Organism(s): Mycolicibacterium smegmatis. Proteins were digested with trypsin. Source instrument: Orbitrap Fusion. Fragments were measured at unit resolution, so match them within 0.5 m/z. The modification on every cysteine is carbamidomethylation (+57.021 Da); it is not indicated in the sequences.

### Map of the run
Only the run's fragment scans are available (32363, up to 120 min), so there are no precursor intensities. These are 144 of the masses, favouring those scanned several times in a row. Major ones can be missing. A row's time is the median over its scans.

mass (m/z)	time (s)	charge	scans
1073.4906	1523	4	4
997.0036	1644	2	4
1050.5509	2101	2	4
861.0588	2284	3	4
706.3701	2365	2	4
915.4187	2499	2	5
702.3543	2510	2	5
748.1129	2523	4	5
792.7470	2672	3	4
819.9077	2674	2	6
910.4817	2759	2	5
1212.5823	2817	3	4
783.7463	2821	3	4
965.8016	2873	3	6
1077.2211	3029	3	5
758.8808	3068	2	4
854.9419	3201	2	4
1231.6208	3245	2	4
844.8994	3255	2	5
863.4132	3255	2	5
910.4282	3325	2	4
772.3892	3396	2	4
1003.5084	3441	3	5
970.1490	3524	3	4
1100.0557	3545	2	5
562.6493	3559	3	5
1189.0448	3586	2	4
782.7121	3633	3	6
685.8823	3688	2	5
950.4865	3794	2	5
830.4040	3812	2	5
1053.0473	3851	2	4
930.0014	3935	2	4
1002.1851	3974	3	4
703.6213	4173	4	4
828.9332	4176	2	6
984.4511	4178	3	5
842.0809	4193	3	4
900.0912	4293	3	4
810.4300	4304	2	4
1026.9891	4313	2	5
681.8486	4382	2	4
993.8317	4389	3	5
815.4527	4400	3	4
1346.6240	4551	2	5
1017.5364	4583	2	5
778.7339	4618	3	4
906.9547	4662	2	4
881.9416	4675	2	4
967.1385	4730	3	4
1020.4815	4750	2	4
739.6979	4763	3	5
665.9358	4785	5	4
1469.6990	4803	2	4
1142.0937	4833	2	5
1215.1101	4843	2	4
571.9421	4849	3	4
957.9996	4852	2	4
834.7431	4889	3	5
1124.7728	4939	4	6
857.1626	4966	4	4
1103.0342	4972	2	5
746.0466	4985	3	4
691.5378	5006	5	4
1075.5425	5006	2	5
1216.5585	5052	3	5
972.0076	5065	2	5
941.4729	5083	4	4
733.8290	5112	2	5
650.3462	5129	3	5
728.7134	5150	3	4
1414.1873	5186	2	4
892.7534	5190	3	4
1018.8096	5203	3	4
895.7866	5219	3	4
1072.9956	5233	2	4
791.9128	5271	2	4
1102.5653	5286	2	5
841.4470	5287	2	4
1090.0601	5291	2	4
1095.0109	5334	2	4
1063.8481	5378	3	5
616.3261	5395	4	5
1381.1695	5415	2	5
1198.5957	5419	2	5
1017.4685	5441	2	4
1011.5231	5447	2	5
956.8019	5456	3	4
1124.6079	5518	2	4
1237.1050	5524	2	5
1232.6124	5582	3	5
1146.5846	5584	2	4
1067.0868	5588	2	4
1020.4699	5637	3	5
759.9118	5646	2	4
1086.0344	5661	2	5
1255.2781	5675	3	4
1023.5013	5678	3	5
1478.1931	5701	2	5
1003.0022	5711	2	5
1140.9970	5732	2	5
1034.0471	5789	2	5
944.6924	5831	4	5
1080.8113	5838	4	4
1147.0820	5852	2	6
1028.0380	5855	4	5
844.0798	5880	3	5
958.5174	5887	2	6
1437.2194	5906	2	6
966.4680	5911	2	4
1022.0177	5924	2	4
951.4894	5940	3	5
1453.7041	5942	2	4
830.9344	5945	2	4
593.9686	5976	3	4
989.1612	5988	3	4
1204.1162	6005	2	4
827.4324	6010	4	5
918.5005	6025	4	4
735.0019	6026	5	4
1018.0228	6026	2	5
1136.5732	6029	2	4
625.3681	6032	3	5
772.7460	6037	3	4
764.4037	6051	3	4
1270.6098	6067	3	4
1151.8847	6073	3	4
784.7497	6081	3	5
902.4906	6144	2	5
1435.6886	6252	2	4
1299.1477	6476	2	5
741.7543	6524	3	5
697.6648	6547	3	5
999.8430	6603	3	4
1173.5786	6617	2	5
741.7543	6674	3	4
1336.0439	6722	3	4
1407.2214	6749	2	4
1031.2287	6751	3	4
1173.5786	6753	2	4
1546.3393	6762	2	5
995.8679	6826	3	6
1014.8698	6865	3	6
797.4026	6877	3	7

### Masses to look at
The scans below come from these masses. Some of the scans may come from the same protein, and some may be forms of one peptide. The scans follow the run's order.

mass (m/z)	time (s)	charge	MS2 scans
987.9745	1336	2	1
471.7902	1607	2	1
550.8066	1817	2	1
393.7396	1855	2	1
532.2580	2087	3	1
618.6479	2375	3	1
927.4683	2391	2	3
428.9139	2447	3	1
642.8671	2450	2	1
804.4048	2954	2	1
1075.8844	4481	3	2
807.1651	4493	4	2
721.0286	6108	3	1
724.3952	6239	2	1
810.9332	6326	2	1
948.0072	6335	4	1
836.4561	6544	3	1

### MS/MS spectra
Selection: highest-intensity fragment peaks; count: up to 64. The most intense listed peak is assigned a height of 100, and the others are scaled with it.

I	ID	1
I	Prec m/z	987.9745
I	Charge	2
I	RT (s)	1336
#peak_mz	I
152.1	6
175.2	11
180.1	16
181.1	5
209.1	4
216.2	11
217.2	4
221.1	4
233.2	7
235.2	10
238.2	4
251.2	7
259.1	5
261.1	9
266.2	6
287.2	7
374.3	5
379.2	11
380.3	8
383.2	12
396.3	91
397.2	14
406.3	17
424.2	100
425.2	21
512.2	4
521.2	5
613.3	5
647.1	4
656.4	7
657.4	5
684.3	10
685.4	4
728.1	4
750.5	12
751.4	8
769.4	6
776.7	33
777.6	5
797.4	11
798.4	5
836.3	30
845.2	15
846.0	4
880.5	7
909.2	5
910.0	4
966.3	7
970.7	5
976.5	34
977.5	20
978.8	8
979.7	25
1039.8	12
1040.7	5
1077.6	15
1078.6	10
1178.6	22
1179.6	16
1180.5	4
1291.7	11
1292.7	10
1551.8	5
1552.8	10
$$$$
Peptide: SAGAHPYLTTPEHTEHAR
Probability correct: 0.99
Other possibilities: none found
Protein: Luciferase-like domain-containing protein (MSMEG_1513, A0QSK7)
Ion assignments: b5 (424.2), a5 (396.3), y8 (976.5), y13++ (776.7), y10 (1178.6), b5 isotope (425.2), y8 isotope (977.5), b5-H2O (406.3), y10 isotope (1179.6), y9 (1077.6), y14++ (845.2), y6 (750.5), y3 (383.2), y11 (1291.7), y1 (175.2), b8 (797.4), b3 (216.2), b7 (684.3), y11 isotope (1292.7), b4 (287.2), a7 (656.4), a8 (769.4), y16++ (909.2), b8 isotope (798.4), y13 (1551.8), y5 (613.3), a4 (259.1), b6 (521.2), y4 (512.2), b7 isotope (685.4), y12++ (728.1)

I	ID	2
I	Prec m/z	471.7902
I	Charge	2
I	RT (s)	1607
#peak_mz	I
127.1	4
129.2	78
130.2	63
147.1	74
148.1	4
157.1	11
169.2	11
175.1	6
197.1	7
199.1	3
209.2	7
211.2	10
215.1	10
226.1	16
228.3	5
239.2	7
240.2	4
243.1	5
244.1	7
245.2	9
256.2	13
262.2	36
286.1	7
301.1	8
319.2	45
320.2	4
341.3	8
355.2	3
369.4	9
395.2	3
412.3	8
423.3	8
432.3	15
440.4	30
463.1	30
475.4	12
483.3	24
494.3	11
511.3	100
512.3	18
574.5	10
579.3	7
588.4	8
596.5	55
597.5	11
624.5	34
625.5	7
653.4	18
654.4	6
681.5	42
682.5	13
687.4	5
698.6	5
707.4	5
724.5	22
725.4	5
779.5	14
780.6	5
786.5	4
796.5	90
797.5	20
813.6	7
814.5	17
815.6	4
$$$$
Peptide: RVLAALGDK
Probability correct: 0.99
Other possibilities: none found
Protein: Luciferase-like domain-containing protein (MSMEG_1513, A0QSK7)
Ion assignments: b5 (511.3), b8 (796.5), a1 (129.2), y1 (147.1), y3 (319.2), b7 (681.5), y2 (262.2), b6 (624.5), precursor-H2O++ (463.1), b4 (440.4), b8 isotope (797.5), a7 (653.4), b5 isotope (512.3), y4 (432.3), b8-NH3 (779.5), b2 (256.2), b7 isotope (682.5), b5-NH3 (494.3), y6 (574.5), y2-NH3 (245.2), b3 (369.4), a3 (341.3), a4 (412.3), b4-NH3 (423.3), b6 isotope (625.5), y2-H2O (244.1), b2-NH3 (239.2), y7 (687.4), b8-NH3 isotope (780.6), a2 (228.3), y8 (786.5)

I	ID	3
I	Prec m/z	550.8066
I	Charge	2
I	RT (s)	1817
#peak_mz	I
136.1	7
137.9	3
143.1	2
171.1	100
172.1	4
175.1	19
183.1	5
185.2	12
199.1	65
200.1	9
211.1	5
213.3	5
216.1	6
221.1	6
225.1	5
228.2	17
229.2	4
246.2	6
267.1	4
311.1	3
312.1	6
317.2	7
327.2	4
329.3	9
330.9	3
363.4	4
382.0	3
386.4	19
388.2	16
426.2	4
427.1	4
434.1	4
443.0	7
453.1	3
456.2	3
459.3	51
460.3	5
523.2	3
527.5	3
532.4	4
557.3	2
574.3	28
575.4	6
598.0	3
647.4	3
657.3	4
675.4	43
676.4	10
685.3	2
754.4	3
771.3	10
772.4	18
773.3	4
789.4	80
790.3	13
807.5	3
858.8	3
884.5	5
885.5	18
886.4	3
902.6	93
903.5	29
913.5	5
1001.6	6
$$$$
Peptide: VVLNTDAAAAR
Probability correct: 0.99
Other possibilities: none found
Protein: Luciferase-like domain-containing protein (MSMEG_1513, A0QSK7)
Ion assignments: a2 (171.1), y9 (902.6), y8 (789.4), b2 (199.1), y5 (459.3), y7 (675.4), y9 isotope (903.5), y6 (574.3), y8-H2O++ (386.4), y1 (175.1), y8-NH3 (772.4), y9-NH3 (885.5), y2-H2O (228.2), y4 (388.2), y8 isotope (790.3), y7 isotope (676.4), y8-H2O (771.3), y7-H2O++ (329.3), y3 (317.2), y2 (246.2), y10 (1001.6), y6 isotope (575.4), y5 isotope (460.3), y9-H2O (884.5), y7-H2O (657.3), y8-NH3 isotope (773.3), y9-NH3 isotope (886.4), y6-NH3 (557.3)

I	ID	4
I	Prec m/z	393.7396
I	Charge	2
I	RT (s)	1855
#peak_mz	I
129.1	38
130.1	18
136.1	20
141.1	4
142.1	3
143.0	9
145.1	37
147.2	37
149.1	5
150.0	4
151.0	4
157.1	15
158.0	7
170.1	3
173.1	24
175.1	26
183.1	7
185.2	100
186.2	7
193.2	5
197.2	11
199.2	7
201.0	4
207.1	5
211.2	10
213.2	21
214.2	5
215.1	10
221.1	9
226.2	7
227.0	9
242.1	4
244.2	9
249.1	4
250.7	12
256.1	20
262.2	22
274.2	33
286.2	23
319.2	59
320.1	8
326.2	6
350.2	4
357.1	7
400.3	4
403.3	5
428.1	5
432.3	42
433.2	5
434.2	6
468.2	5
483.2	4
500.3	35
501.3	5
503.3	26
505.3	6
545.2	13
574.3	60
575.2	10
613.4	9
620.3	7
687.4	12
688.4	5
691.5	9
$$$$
Compared with scan 2, this peptide measures about 156.10 Da lighter. Recurring here: scan 2's y1, y2, y3, y4, y6 and y7. Moved by the same mass: scan 2's b3 to 213.2 (b2 here).
Peptide: VLAALGDK
Probability correct: 0.99
Other possibilities: none found
Protein: Luciferase-like domain-containing protein (MSMEG_1513, A0QSK7)
Ion assignments: a2 (185.2), y6 (574.3), y3 (319.2), y4 (432.3), y1-H2O (129.1), y1 (147.2), y5 (503.3), y2 (262.2), b2 (213.2), y7 (687.4), y6 isotope (575.2), y2-H2O (244.2), y4 isotope (433.2), y7 isotope (688.4)

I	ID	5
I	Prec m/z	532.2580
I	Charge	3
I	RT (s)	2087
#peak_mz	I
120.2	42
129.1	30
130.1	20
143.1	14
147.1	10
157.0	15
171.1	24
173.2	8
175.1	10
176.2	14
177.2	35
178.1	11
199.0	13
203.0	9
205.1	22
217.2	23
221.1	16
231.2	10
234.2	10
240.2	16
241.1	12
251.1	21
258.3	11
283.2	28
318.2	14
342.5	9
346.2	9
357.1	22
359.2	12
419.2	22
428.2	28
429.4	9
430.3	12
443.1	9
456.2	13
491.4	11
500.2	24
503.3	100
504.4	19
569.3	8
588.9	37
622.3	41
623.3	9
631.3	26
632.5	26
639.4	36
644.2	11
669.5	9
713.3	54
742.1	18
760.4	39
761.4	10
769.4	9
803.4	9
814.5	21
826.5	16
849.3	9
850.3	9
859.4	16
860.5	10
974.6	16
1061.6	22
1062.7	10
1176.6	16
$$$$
Peptide: LGFTDSDVEKPGSDK
Probability correct: 0.99
Other possibilities: none found
Protein: Luciferase-like domain-containing protein (MSMEG_1513, A0QSK7)
Ion assignments: y5 (503.3), y13++ (713.3), immonium F (120.2), y7 (760.4), y11++ (588.9), y12++ (639.4), y1-H2O (129.1), y6 (631.3), b2 (171.1), b4 (419.2), y10 (1061.6), y5 isotope (504.4), y11 (1176.6), y9 (974.6), y8 (859.4), a2 (143.1), b3 (318.2), y8++ (430.3), y3++ (175.1), y10 isotope (1062.7), y8 isotope (860.5), y7 isotope (761.4), y1 (147.1)

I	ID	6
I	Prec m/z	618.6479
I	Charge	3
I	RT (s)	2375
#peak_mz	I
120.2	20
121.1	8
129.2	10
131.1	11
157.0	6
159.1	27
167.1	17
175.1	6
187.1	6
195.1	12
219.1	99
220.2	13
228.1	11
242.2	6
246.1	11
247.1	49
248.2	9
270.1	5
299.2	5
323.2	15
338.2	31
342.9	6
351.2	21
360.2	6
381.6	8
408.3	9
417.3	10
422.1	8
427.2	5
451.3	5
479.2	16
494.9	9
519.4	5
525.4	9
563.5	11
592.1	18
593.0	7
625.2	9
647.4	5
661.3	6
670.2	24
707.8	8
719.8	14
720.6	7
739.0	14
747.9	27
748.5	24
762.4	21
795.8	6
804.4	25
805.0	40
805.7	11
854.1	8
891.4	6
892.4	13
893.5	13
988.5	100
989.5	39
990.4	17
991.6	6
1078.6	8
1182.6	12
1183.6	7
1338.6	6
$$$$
Peptide: FVLGVGVGHPEHTGEYR
Probability correct: 0.99
Other possibilities: none found
Protein: Luciferase-like domain-containing protein (MSMEG_1513, A0QSK7)
Ion assignments: y8 (988.5), a2 (219.1), b2 (247.1), y8 isotope (989.5), y2 (338.2), y14++ (747.9), y15++ (804.4), y12++ (670.2), y6 (762.4), immonium F (120.2), y10++ (592.1), y13++ (719.8), y14-H2O++ (739.0), y10 (1182.6), y9++ (563.5), b4 (417.3), y8++ (494.9), y5 (625.2), y6++ (381.6), y16++ (854.1), y10 isotope (1183.6), b3 (360.2), y1 (175.1), y7 (891.4), y12 (1338.6)

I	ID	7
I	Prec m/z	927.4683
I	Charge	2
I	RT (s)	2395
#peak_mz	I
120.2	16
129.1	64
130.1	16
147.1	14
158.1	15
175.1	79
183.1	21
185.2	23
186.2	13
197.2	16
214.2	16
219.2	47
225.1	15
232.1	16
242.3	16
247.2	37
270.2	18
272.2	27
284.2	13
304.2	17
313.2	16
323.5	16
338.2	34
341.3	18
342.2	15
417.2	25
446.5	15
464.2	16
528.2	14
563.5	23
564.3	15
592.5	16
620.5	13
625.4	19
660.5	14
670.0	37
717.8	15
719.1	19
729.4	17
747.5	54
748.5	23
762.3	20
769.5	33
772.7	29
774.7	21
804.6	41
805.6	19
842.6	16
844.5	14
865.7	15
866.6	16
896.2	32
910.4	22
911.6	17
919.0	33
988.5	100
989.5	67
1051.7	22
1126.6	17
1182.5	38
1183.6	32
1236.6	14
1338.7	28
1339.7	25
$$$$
Same neutral mass as scan 6, in a different charge state and at about the same time. The peaks in common include that scan's y5, y6, y8, y9++, y10, y12, y12++ and y15++.
Peptide: FVLGVGVGHPEHTGEYR
Probability correct: 0.99
Other possibilities: none found
Protein: Luciferase-like domain-containing protein (MSMEG_1513, A0QSK7)
Ion assignments: y8 (988.5), y1 (175.1), y8 isotope (989.5), a2 (219.2), y15++ (804.6), y10 (1182.5), y12++ (670.0), b2 (247.2), y2 (338.2), y10 isotope (1183.6), y12 (1338.7), b4 (417.2), y12 isotope (1339.7), y9++ (563.5), y6 (762.3), y5 (625.4), b8 (729.4), b9 (866.6), y1-NH3 (158.1)

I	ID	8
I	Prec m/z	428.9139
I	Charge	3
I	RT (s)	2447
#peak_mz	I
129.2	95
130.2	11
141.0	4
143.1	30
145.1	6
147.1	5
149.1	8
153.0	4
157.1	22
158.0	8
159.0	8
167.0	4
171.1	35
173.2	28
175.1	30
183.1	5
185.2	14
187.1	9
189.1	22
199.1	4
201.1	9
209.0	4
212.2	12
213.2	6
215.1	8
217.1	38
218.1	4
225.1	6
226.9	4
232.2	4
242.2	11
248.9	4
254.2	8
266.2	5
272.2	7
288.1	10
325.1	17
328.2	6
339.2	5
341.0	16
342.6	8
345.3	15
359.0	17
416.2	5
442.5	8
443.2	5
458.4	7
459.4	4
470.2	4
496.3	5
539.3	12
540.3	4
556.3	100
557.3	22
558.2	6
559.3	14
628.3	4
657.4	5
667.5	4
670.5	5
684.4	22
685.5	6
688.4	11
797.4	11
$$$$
Peptide: TDALSLKPNLGR
Probability correct: 0.99
Other possibilities: none found
Protein: Luciferase-like domain-containing protein (MSMEG_1513, A0QSK7)
Ion assignments: y5 (556.3), b2 (217.1), y1 (175.1), y3++ (173.2), a2 (189.1), y1-H2O (157.1), y5 isotope (557.3), y6 (684.4), y3 (345.3), y5-NH3 (539.3), y7 (797.4), b3 (288.1), y6++ (342.6), y2-NH3 (215.1), y3-NH3 (328.2), y6 isotope (685.5), y2 (232.2), b2-H2O (199.1), y5-NH3 isotope (540.3)

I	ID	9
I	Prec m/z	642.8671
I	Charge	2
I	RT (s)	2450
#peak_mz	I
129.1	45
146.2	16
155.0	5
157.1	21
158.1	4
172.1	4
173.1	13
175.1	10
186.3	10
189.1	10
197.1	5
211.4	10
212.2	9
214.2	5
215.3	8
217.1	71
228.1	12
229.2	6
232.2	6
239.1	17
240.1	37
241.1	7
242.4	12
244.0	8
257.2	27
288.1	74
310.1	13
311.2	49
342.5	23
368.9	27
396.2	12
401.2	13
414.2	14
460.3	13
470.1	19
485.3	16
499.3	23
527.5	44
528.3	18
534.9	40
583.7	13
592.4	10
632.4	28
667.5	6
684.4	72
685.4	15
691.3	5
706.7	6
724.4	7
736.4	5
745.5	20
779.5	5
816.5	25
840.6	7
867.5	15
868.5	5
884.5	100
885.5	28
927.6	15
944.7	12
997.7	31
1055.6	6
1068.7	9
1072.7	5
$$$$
Same neutral mass as scan 8, in a different charge state and at about the same time. The peaks in common include scan 8's b2, b3, y1, y2 and y6.
Peptide: TDALSLKPNLGR
Probability correct: 0.99
Other possibilities: none found
Protein: Luciferase-like domain-containing protein (MSMEG_1513, A0QSK7)
Ion assignments: y8 (884.5), b3 (288.1), y6 (684.4), b2 (217.1), b10++ (527.5), y10++ (534.9), y9 (997.7), y8 isotope (885.5), y9++ (499.3), y1-H2O (157.1), y6 isotope (685.4), y8-NH3 (867.5), b4 (401.2), a5 (460.3), y1 (175.1), a2 (189.1), y11++ (592.4), y10 (1068.7), y2 (232.2), y6-NH3 (667.5), y8-NH3 isotope (868.5), y2-H2O (214.2), y7-H2O (779.5)

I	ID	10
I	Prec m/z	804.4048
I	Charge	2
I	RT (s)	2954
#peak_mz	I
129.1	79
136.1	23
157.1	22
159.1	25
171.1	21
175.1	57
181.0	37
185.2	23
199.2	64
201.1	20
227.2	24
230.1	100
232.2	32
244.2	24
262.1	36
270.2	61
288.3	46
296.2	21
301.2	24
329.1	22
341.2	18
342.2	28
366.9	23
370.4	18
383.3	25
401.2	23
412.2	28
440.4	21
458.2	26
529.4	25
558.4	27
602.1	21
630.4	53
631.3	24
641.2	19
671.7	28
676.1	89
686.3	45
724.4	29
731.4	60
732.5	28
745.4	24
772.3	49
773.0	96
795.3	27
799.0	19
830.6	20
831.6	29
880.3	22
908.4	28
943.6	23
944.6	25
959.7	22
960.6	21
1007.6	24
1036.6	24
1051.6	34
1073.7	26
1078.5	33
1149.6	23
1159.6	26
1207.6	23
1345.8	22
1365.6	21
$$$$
Peptide: STVLGVSYDQPGQTR
Probability correct: 0.99
Other possibilities: none found
Protein: Luciferase-like protein (MSMEI_0997, I7FXG3)
Ion assignments: b3-H2O (270.2), y1 (175.1), b3 (288.3), y6 (686.3), y9 (1051.6), y5 (558.4), precursor-H2O++ (795.3), b5 (458.2), b4-H2O (383.3), a6 (529.4), y11 (1207.6), immonium Y (136.1), b4 (401.2), y1-H2O (157.1), b5-H2O (440.4), b2-H2O (171.1)

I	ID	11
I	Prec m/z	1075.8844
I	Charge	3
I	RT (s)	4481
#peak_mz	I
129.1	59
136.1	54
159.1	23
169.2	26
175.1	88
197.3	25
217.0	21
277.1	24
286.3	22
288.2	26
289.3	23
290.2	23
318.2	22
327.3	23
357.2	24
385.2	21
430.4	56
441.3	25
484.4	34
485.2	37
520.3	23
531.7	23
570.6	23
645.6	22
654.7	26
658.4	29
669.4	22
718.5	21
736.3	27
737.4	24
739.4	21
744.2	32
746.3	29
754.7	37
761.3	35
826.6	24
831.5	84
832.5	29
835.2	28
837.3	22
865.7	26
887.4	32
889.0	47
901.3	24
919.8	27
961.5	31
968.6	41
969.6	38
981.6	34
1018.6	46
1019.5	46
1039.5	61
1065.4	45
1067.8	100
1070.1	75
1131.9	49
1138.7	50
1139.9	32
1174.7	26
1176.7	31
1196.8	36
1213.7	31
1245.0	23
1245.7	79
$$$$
Peptide: LGFTDSDVEKPGSDKLIDAVVAHGTAGDIAAR
Probability correct: 0.90
Other possibilities: none found
Protein: Luciferase-like domain-containing protein (MSMEG_1513, A0QSK7)
Ion assignments: y22++ (1067.8), y1 (175.1), y9 (831.5), y25++ (1245.7), precursor-H2O+++ (1070.1), y11 (1039.5), y4 (430.4), y12 (1138.7), y23++ (1131.9), y21++ or y30+++ (1019.5), y10 (968.6), y9 isotope (832.5), b7 (736.3), y11++ (520.3), b3 (318.2)

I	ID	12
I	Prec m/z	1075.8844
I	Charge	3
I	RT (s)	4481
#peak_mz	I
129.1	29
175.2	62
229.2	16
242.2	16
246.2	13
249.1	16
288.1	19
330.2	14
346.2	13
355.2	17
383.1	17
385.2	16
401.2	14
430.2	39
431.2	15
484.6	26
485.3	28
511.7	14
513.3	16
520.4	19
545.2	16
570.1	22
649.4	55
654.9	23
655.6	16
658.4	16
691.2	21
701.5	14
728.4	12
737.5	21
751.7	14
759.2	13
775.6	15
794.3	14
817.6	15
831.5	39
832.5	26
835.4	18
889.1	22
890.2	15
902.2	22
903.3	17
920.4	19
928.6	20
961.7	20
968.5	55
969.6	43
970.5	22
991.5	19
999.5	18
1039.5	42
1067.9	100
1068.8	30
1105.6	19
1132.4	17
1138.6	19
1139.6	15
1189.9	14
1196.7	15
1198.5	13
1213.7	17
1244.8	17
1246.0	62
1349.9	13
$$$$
The same precursor as scan 11 and at about the same time. Shared peaks include scan 11's y4, y9, y10, y11, y11++, y12, y22++ and y25++.
Peptide: LGFTDSDVEKPGSDKLIDAVVAHGTAGDIAAR
Probability correct: 0.90
Other possibilities: none found
Protein: Luciferase-like domain-containing protein (MSMEG_1513, A0QSK7)
Ion assignments: y22++ (1067.9), y1 (175.2), y25++ (1246.0), y10 (968.5), y10 isotope (969.6), y11 (1039.5), y4 (430.2), y9 (831.5), y9 isotope (832.5), y14++ or y20-H2O+++ (654.9), b17++ (902.2), y12++ (570.1), y11++ (520.4), y12 (1138.6), b8 (835.4), y12 isotope (1139.6), y4 isotope (431.2), b4-H2O (401.2), y2 (246.2)

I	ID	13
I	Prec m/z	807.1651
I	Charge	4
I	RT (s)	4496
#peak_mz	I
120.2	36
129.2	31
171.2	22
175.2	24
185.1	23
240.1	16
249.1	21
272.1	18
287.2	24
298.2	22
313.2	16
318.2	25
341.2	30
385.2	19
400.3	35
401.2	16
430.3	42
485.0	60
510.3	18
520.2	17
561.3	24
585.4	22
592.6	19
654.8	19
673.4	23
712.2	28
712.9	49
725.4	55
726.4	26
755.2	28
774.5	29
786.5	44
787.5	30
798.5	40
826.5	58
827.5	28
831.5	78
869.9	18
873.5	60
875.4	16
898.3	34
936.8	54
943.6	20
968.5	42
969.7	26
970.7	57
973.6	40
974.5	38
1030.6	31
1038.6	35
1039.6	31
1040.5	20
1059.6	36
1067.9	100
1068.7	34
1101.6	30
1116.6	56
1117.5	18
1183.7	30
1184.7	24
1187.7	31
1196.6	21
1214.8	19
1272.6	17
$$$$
Same neutral mass as scan 11, in a different charge state and at about the same time. Recurring here: scan 11's b3, y1, y4, y9, y10, y11++ and y22++.
Peptide: LGFTDSDVEKPGSDKLIDAVVAHGTAGDIAAR
Probability correct: 0.99
Other possibilities: none found
Protein: Luciferase-like domain-containing protein (MSMEG_1513, A0QSK7)
Ion assignments: y22++ (1067.9), y9 (831.5), y10++ (485.0), y28+++ (936.8), y10 (968.5), y4 (430.3), immonium F (120.2), y31+++ (1038.6), y27+++ (898.3), y8 (774.5), y23+++ (755.2), y10 isotope (969.7), b3 (318.2), y1 (175.2), y7 (673.4), b2 (171.2), y11++ (520.2)

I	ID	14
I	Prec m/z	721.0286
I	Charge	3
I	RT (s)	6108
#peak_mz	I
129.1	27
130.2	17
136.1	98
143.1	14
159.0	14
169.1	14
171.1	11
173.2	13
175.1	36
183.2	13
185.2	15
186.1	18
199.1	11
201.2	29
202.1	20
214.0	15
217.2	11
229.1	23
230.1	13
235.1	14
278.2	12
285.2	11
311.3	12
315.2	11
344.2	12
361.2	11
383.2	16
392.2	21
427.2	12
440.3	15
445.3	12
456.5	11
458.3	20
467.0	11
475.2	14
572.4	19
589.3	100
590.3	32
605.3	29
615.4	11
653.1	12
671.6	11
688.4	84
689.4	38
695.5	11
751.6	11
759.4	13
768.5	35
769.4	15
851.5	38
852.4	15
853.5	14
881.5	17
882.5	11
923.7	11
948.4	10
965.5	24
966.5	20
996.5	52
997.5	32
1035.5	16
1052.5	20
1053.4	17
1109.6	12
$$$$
Peptide: KTVEFYLDLSNYVNNWR
Probability correct: 0.99
Other possibilities: none found
Protein: Luciferase-like domain-containing protein (MSMEG_1513, A0QSK7)
Ion assignments: y4 (589.3), immonium Y (136.1), y5 (688.4), b8 (996.5), y5 isotope (689.4), y6 (851.5), y1 (175.1), b6 (768.5), b8 isotope (997.5), y4 isotope (590.3), b5 (605.3), y7 (965.5), b4 (458.3), y8 (1052.5), b7 (881.5), y8 isotope (1053.4), y8-NH3 (1035.5), b4-H2O (440.3), b6 isotope (769.4), immonium W (159.0), y3 (475.2), y2-NH3 (344.2), b9 (1109.6), b3-H2O (311.3), y2 (361.2), b7 isotope (882.5)

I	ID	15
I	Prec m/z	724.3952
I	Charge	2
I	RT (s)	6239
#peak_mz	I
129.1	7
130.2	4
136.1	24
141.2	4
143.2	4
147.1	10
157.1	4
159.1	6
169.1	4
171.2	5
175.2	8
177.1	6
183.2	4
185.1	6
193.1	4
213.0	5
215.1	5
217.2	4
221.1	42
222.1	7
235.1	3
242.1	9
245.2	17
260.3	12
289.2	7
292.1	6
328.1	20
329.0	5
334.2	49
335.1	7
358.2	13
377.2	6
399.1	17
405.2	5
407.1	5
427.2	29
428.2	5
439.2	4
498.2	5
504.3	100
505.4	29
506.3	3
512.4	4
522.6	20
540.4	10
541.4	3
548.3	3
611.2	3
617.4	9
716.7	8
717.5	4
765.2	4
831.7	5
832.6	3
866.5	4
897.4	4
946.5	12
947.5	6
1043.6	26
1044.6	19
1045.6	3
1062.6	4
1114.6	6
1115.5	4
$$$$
Peptide: YGLAPDDVIPFLK
Probability correct: 0.99
Other possibilities: none found
Protein: Pyridoxal phosphate homeostasis protein (MSMEI_1986, I7FZA1)
Ion assignments: y4 (504.3), b3 (334.2), b2 (221.1), y4 isotope (505.4), y9 (1043.6), y9++ (522.6), y9 isotope (1044.6), y8 (946.5), y2 (260.3), y1 (147.1), y5 (617.4), y1-H2O (129.1), a4 (377.2), y10 (1114.6), y8 isotope (947.5), b4 (405.2), y10 isotope (1115.5), a2 (193.1)

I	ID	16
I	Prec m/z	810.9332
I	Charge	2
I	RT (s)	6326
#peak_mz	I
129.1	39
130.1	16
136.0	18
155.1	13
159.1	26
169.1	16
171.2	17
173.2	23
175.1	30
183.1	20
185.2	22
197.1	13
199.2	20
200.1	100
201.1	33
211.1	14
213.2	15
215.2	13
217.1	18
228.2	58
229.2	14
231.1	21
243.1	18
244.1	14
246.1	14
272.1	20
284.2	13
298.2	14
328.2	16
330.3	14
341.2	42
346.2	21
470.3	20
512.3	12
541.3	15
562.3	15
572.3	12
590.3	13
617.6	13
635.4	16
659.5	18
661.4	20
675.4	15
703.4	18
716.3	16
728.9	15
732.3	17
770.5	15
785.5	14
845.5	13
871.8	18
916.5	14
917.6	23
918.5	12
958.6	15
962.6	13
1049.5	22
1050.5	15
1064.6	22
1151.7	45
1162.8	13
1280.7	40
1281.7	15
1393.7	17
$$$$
Peptide: ESEILSFVVAGLSNR
Probability correct: 0.90
Other possibilities: none found
Protein: Two component transcriptional regulator, LuxR family (MSMEI_1458, I7G450)
Ion assignments: y1 (175.1), y10 (1049.5), b3 (346.2), b2-H2O (199.2), y2-NH3 (272.1), b2 (217.1), b6 (659.5), y7 (716.3), b3-H2O (328.2), y10 isotope (1050.5), y11 (1162.8), y6 (617.6), y9 (962.6), b5 (572.3)

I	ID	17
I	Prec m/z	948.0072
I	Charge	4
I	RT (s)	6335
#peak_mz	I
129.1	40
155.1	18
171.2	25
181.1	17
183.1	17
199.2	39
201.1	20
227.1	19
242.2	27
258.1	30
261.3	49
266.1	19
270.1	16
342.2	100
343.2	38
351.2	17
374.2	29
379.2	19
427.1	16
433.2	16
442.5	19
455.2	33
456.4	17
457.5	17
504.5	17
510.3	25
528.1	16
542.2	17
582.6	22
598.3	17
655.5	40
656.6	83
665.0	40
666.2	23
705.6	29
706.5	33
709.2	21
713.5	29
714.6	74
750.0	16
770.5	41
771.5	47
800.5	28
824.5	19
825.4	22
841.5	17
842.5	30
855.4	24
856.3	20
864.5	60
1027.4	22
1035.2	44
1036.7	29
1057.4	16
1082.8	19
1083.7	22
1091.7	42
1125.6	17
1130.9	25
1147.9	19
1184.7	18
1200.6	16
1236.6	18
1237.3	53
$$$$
Peptide: QHIAAGADHVSIQVLGEPEDLIPTLTELAGPLELKN
Probability correct: 0.90
Other possibilities: none found
Protein: Luciferase-like domain-containing protein (MSMEG_1513, A0QSK7)
Ion assignments: b14++ (714.6), y2 (261.3), y7 (770.5), b13++ (665.0), y6 (713.5), y3 (374.2), y10 (1083.7), b22++ (1147.9), y8-NH3 (824.5), b3 (379.2), b2 (266.1), y11 (1184.7), y8 (841.5), a3 (351.2), b4-NH3 (433.2), b12 (1200.6)

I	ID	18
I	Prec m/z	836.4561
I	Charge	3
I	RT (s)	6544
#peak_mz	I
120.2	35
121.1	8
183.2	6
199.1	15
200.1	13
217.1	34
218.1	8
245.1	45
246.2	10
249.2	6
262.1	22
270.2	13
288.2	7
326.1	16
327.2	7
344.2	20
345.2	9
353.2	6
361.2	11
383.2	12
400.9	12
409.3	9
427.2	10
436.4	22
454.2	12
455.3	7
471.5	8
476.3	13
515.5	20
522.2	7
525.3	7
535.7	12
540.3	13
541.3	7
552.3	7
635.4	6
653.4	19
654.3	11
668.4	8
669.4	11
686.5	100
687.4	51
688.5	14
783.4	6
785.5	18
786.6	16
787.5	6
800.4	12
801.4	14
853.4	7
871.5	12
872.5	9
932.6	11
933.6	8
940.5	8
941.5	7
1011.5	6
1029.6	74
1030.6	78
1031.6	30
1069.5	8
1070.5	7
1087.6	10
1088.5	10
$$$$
Peptide: no peptide assigned

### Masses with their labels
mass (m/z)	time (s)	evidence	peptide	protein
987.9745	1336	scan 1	SAGAHPYLTTPEHTEHAR	Luciferase-like domain-containing protein (A0QSK7)
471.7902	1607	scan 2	RVLAALGDK	Luciferase-like domain-containing protein (A0QSK7)
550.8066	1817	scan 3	VVLNTDAAAAR	Luciferase-like domain-containing protein (A0QSK7)
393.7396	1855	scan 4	VLAALGDK	Luciferase-like domain-containing protein (A0QSK7)
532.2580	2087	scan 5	LGFTDSDVEKPGSDK	Luciferase-like domain-containing protein (A0QSK7)
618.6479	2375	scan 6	FVLGVGVGHPEHTGEYR	Luciferase-like domain-containing protein (A0QSK7)
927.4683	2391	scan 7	FVLGVGVGHPEHTGEYR	Luciferase-like domain-containing protein (A0QSK7)
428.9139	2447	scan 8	TDALSLKPNLGR	Luciferase-like domain-containing protein (A0QSK7)
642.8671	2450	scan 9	TDALSLKPNLGR	Luciferase-like domain-containing protein (A0QSK7)
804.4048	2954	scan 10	STVLGVSYDQPGQTR	Luciferase-like protein (I7FXG3)
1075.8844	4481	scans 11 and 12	LGFTDSDVEKPGSDKLIDAVVAHGTAGDIAAR	Luciferase-like domain-containing protein (A0QSK7)
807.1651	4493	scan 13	LGFTDSDVEKPGSDKLIDAVVAHGTAGDIAAR	Luciferase-like domain-containing protein (A0QSK7)
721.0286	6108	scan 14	KTVEFYLDLSNYVNNWR	Luciferase-like domain-containing protein (A0QSK7)
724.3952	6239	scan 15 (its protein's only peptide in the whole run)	YGLAPDDVIPFLK	Pyridoxal phosphate homeostasis protein (I7FZA1) (rests on one peptide)
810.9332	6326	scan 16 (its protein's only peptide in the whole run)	ESEILSFVVAGLSNR	Two component transcriptional regulator, LuxR family (I7G450) (rests on one peptide)
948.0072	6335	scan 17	QHIAAGADHVSIQVLGEPEDLIPTLTELAGPLELKN	Luciferase-like domain-containing protein (A0QSK7)
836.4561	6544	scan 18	no label	-

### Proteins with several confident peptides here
- Scans 1, 2, 3, 4, 5, 6, 7, 8, 9, 11, 12, 13, 14 and 17: 10 peptides of Luciferase-like domain-containing protein (MSMEG_1513, A0QSK7). These scans cover residues 2-13, 93-109, 132-140, 149-166, 181-191, 196-212, 214-245 and 248-283 of its 283 residues.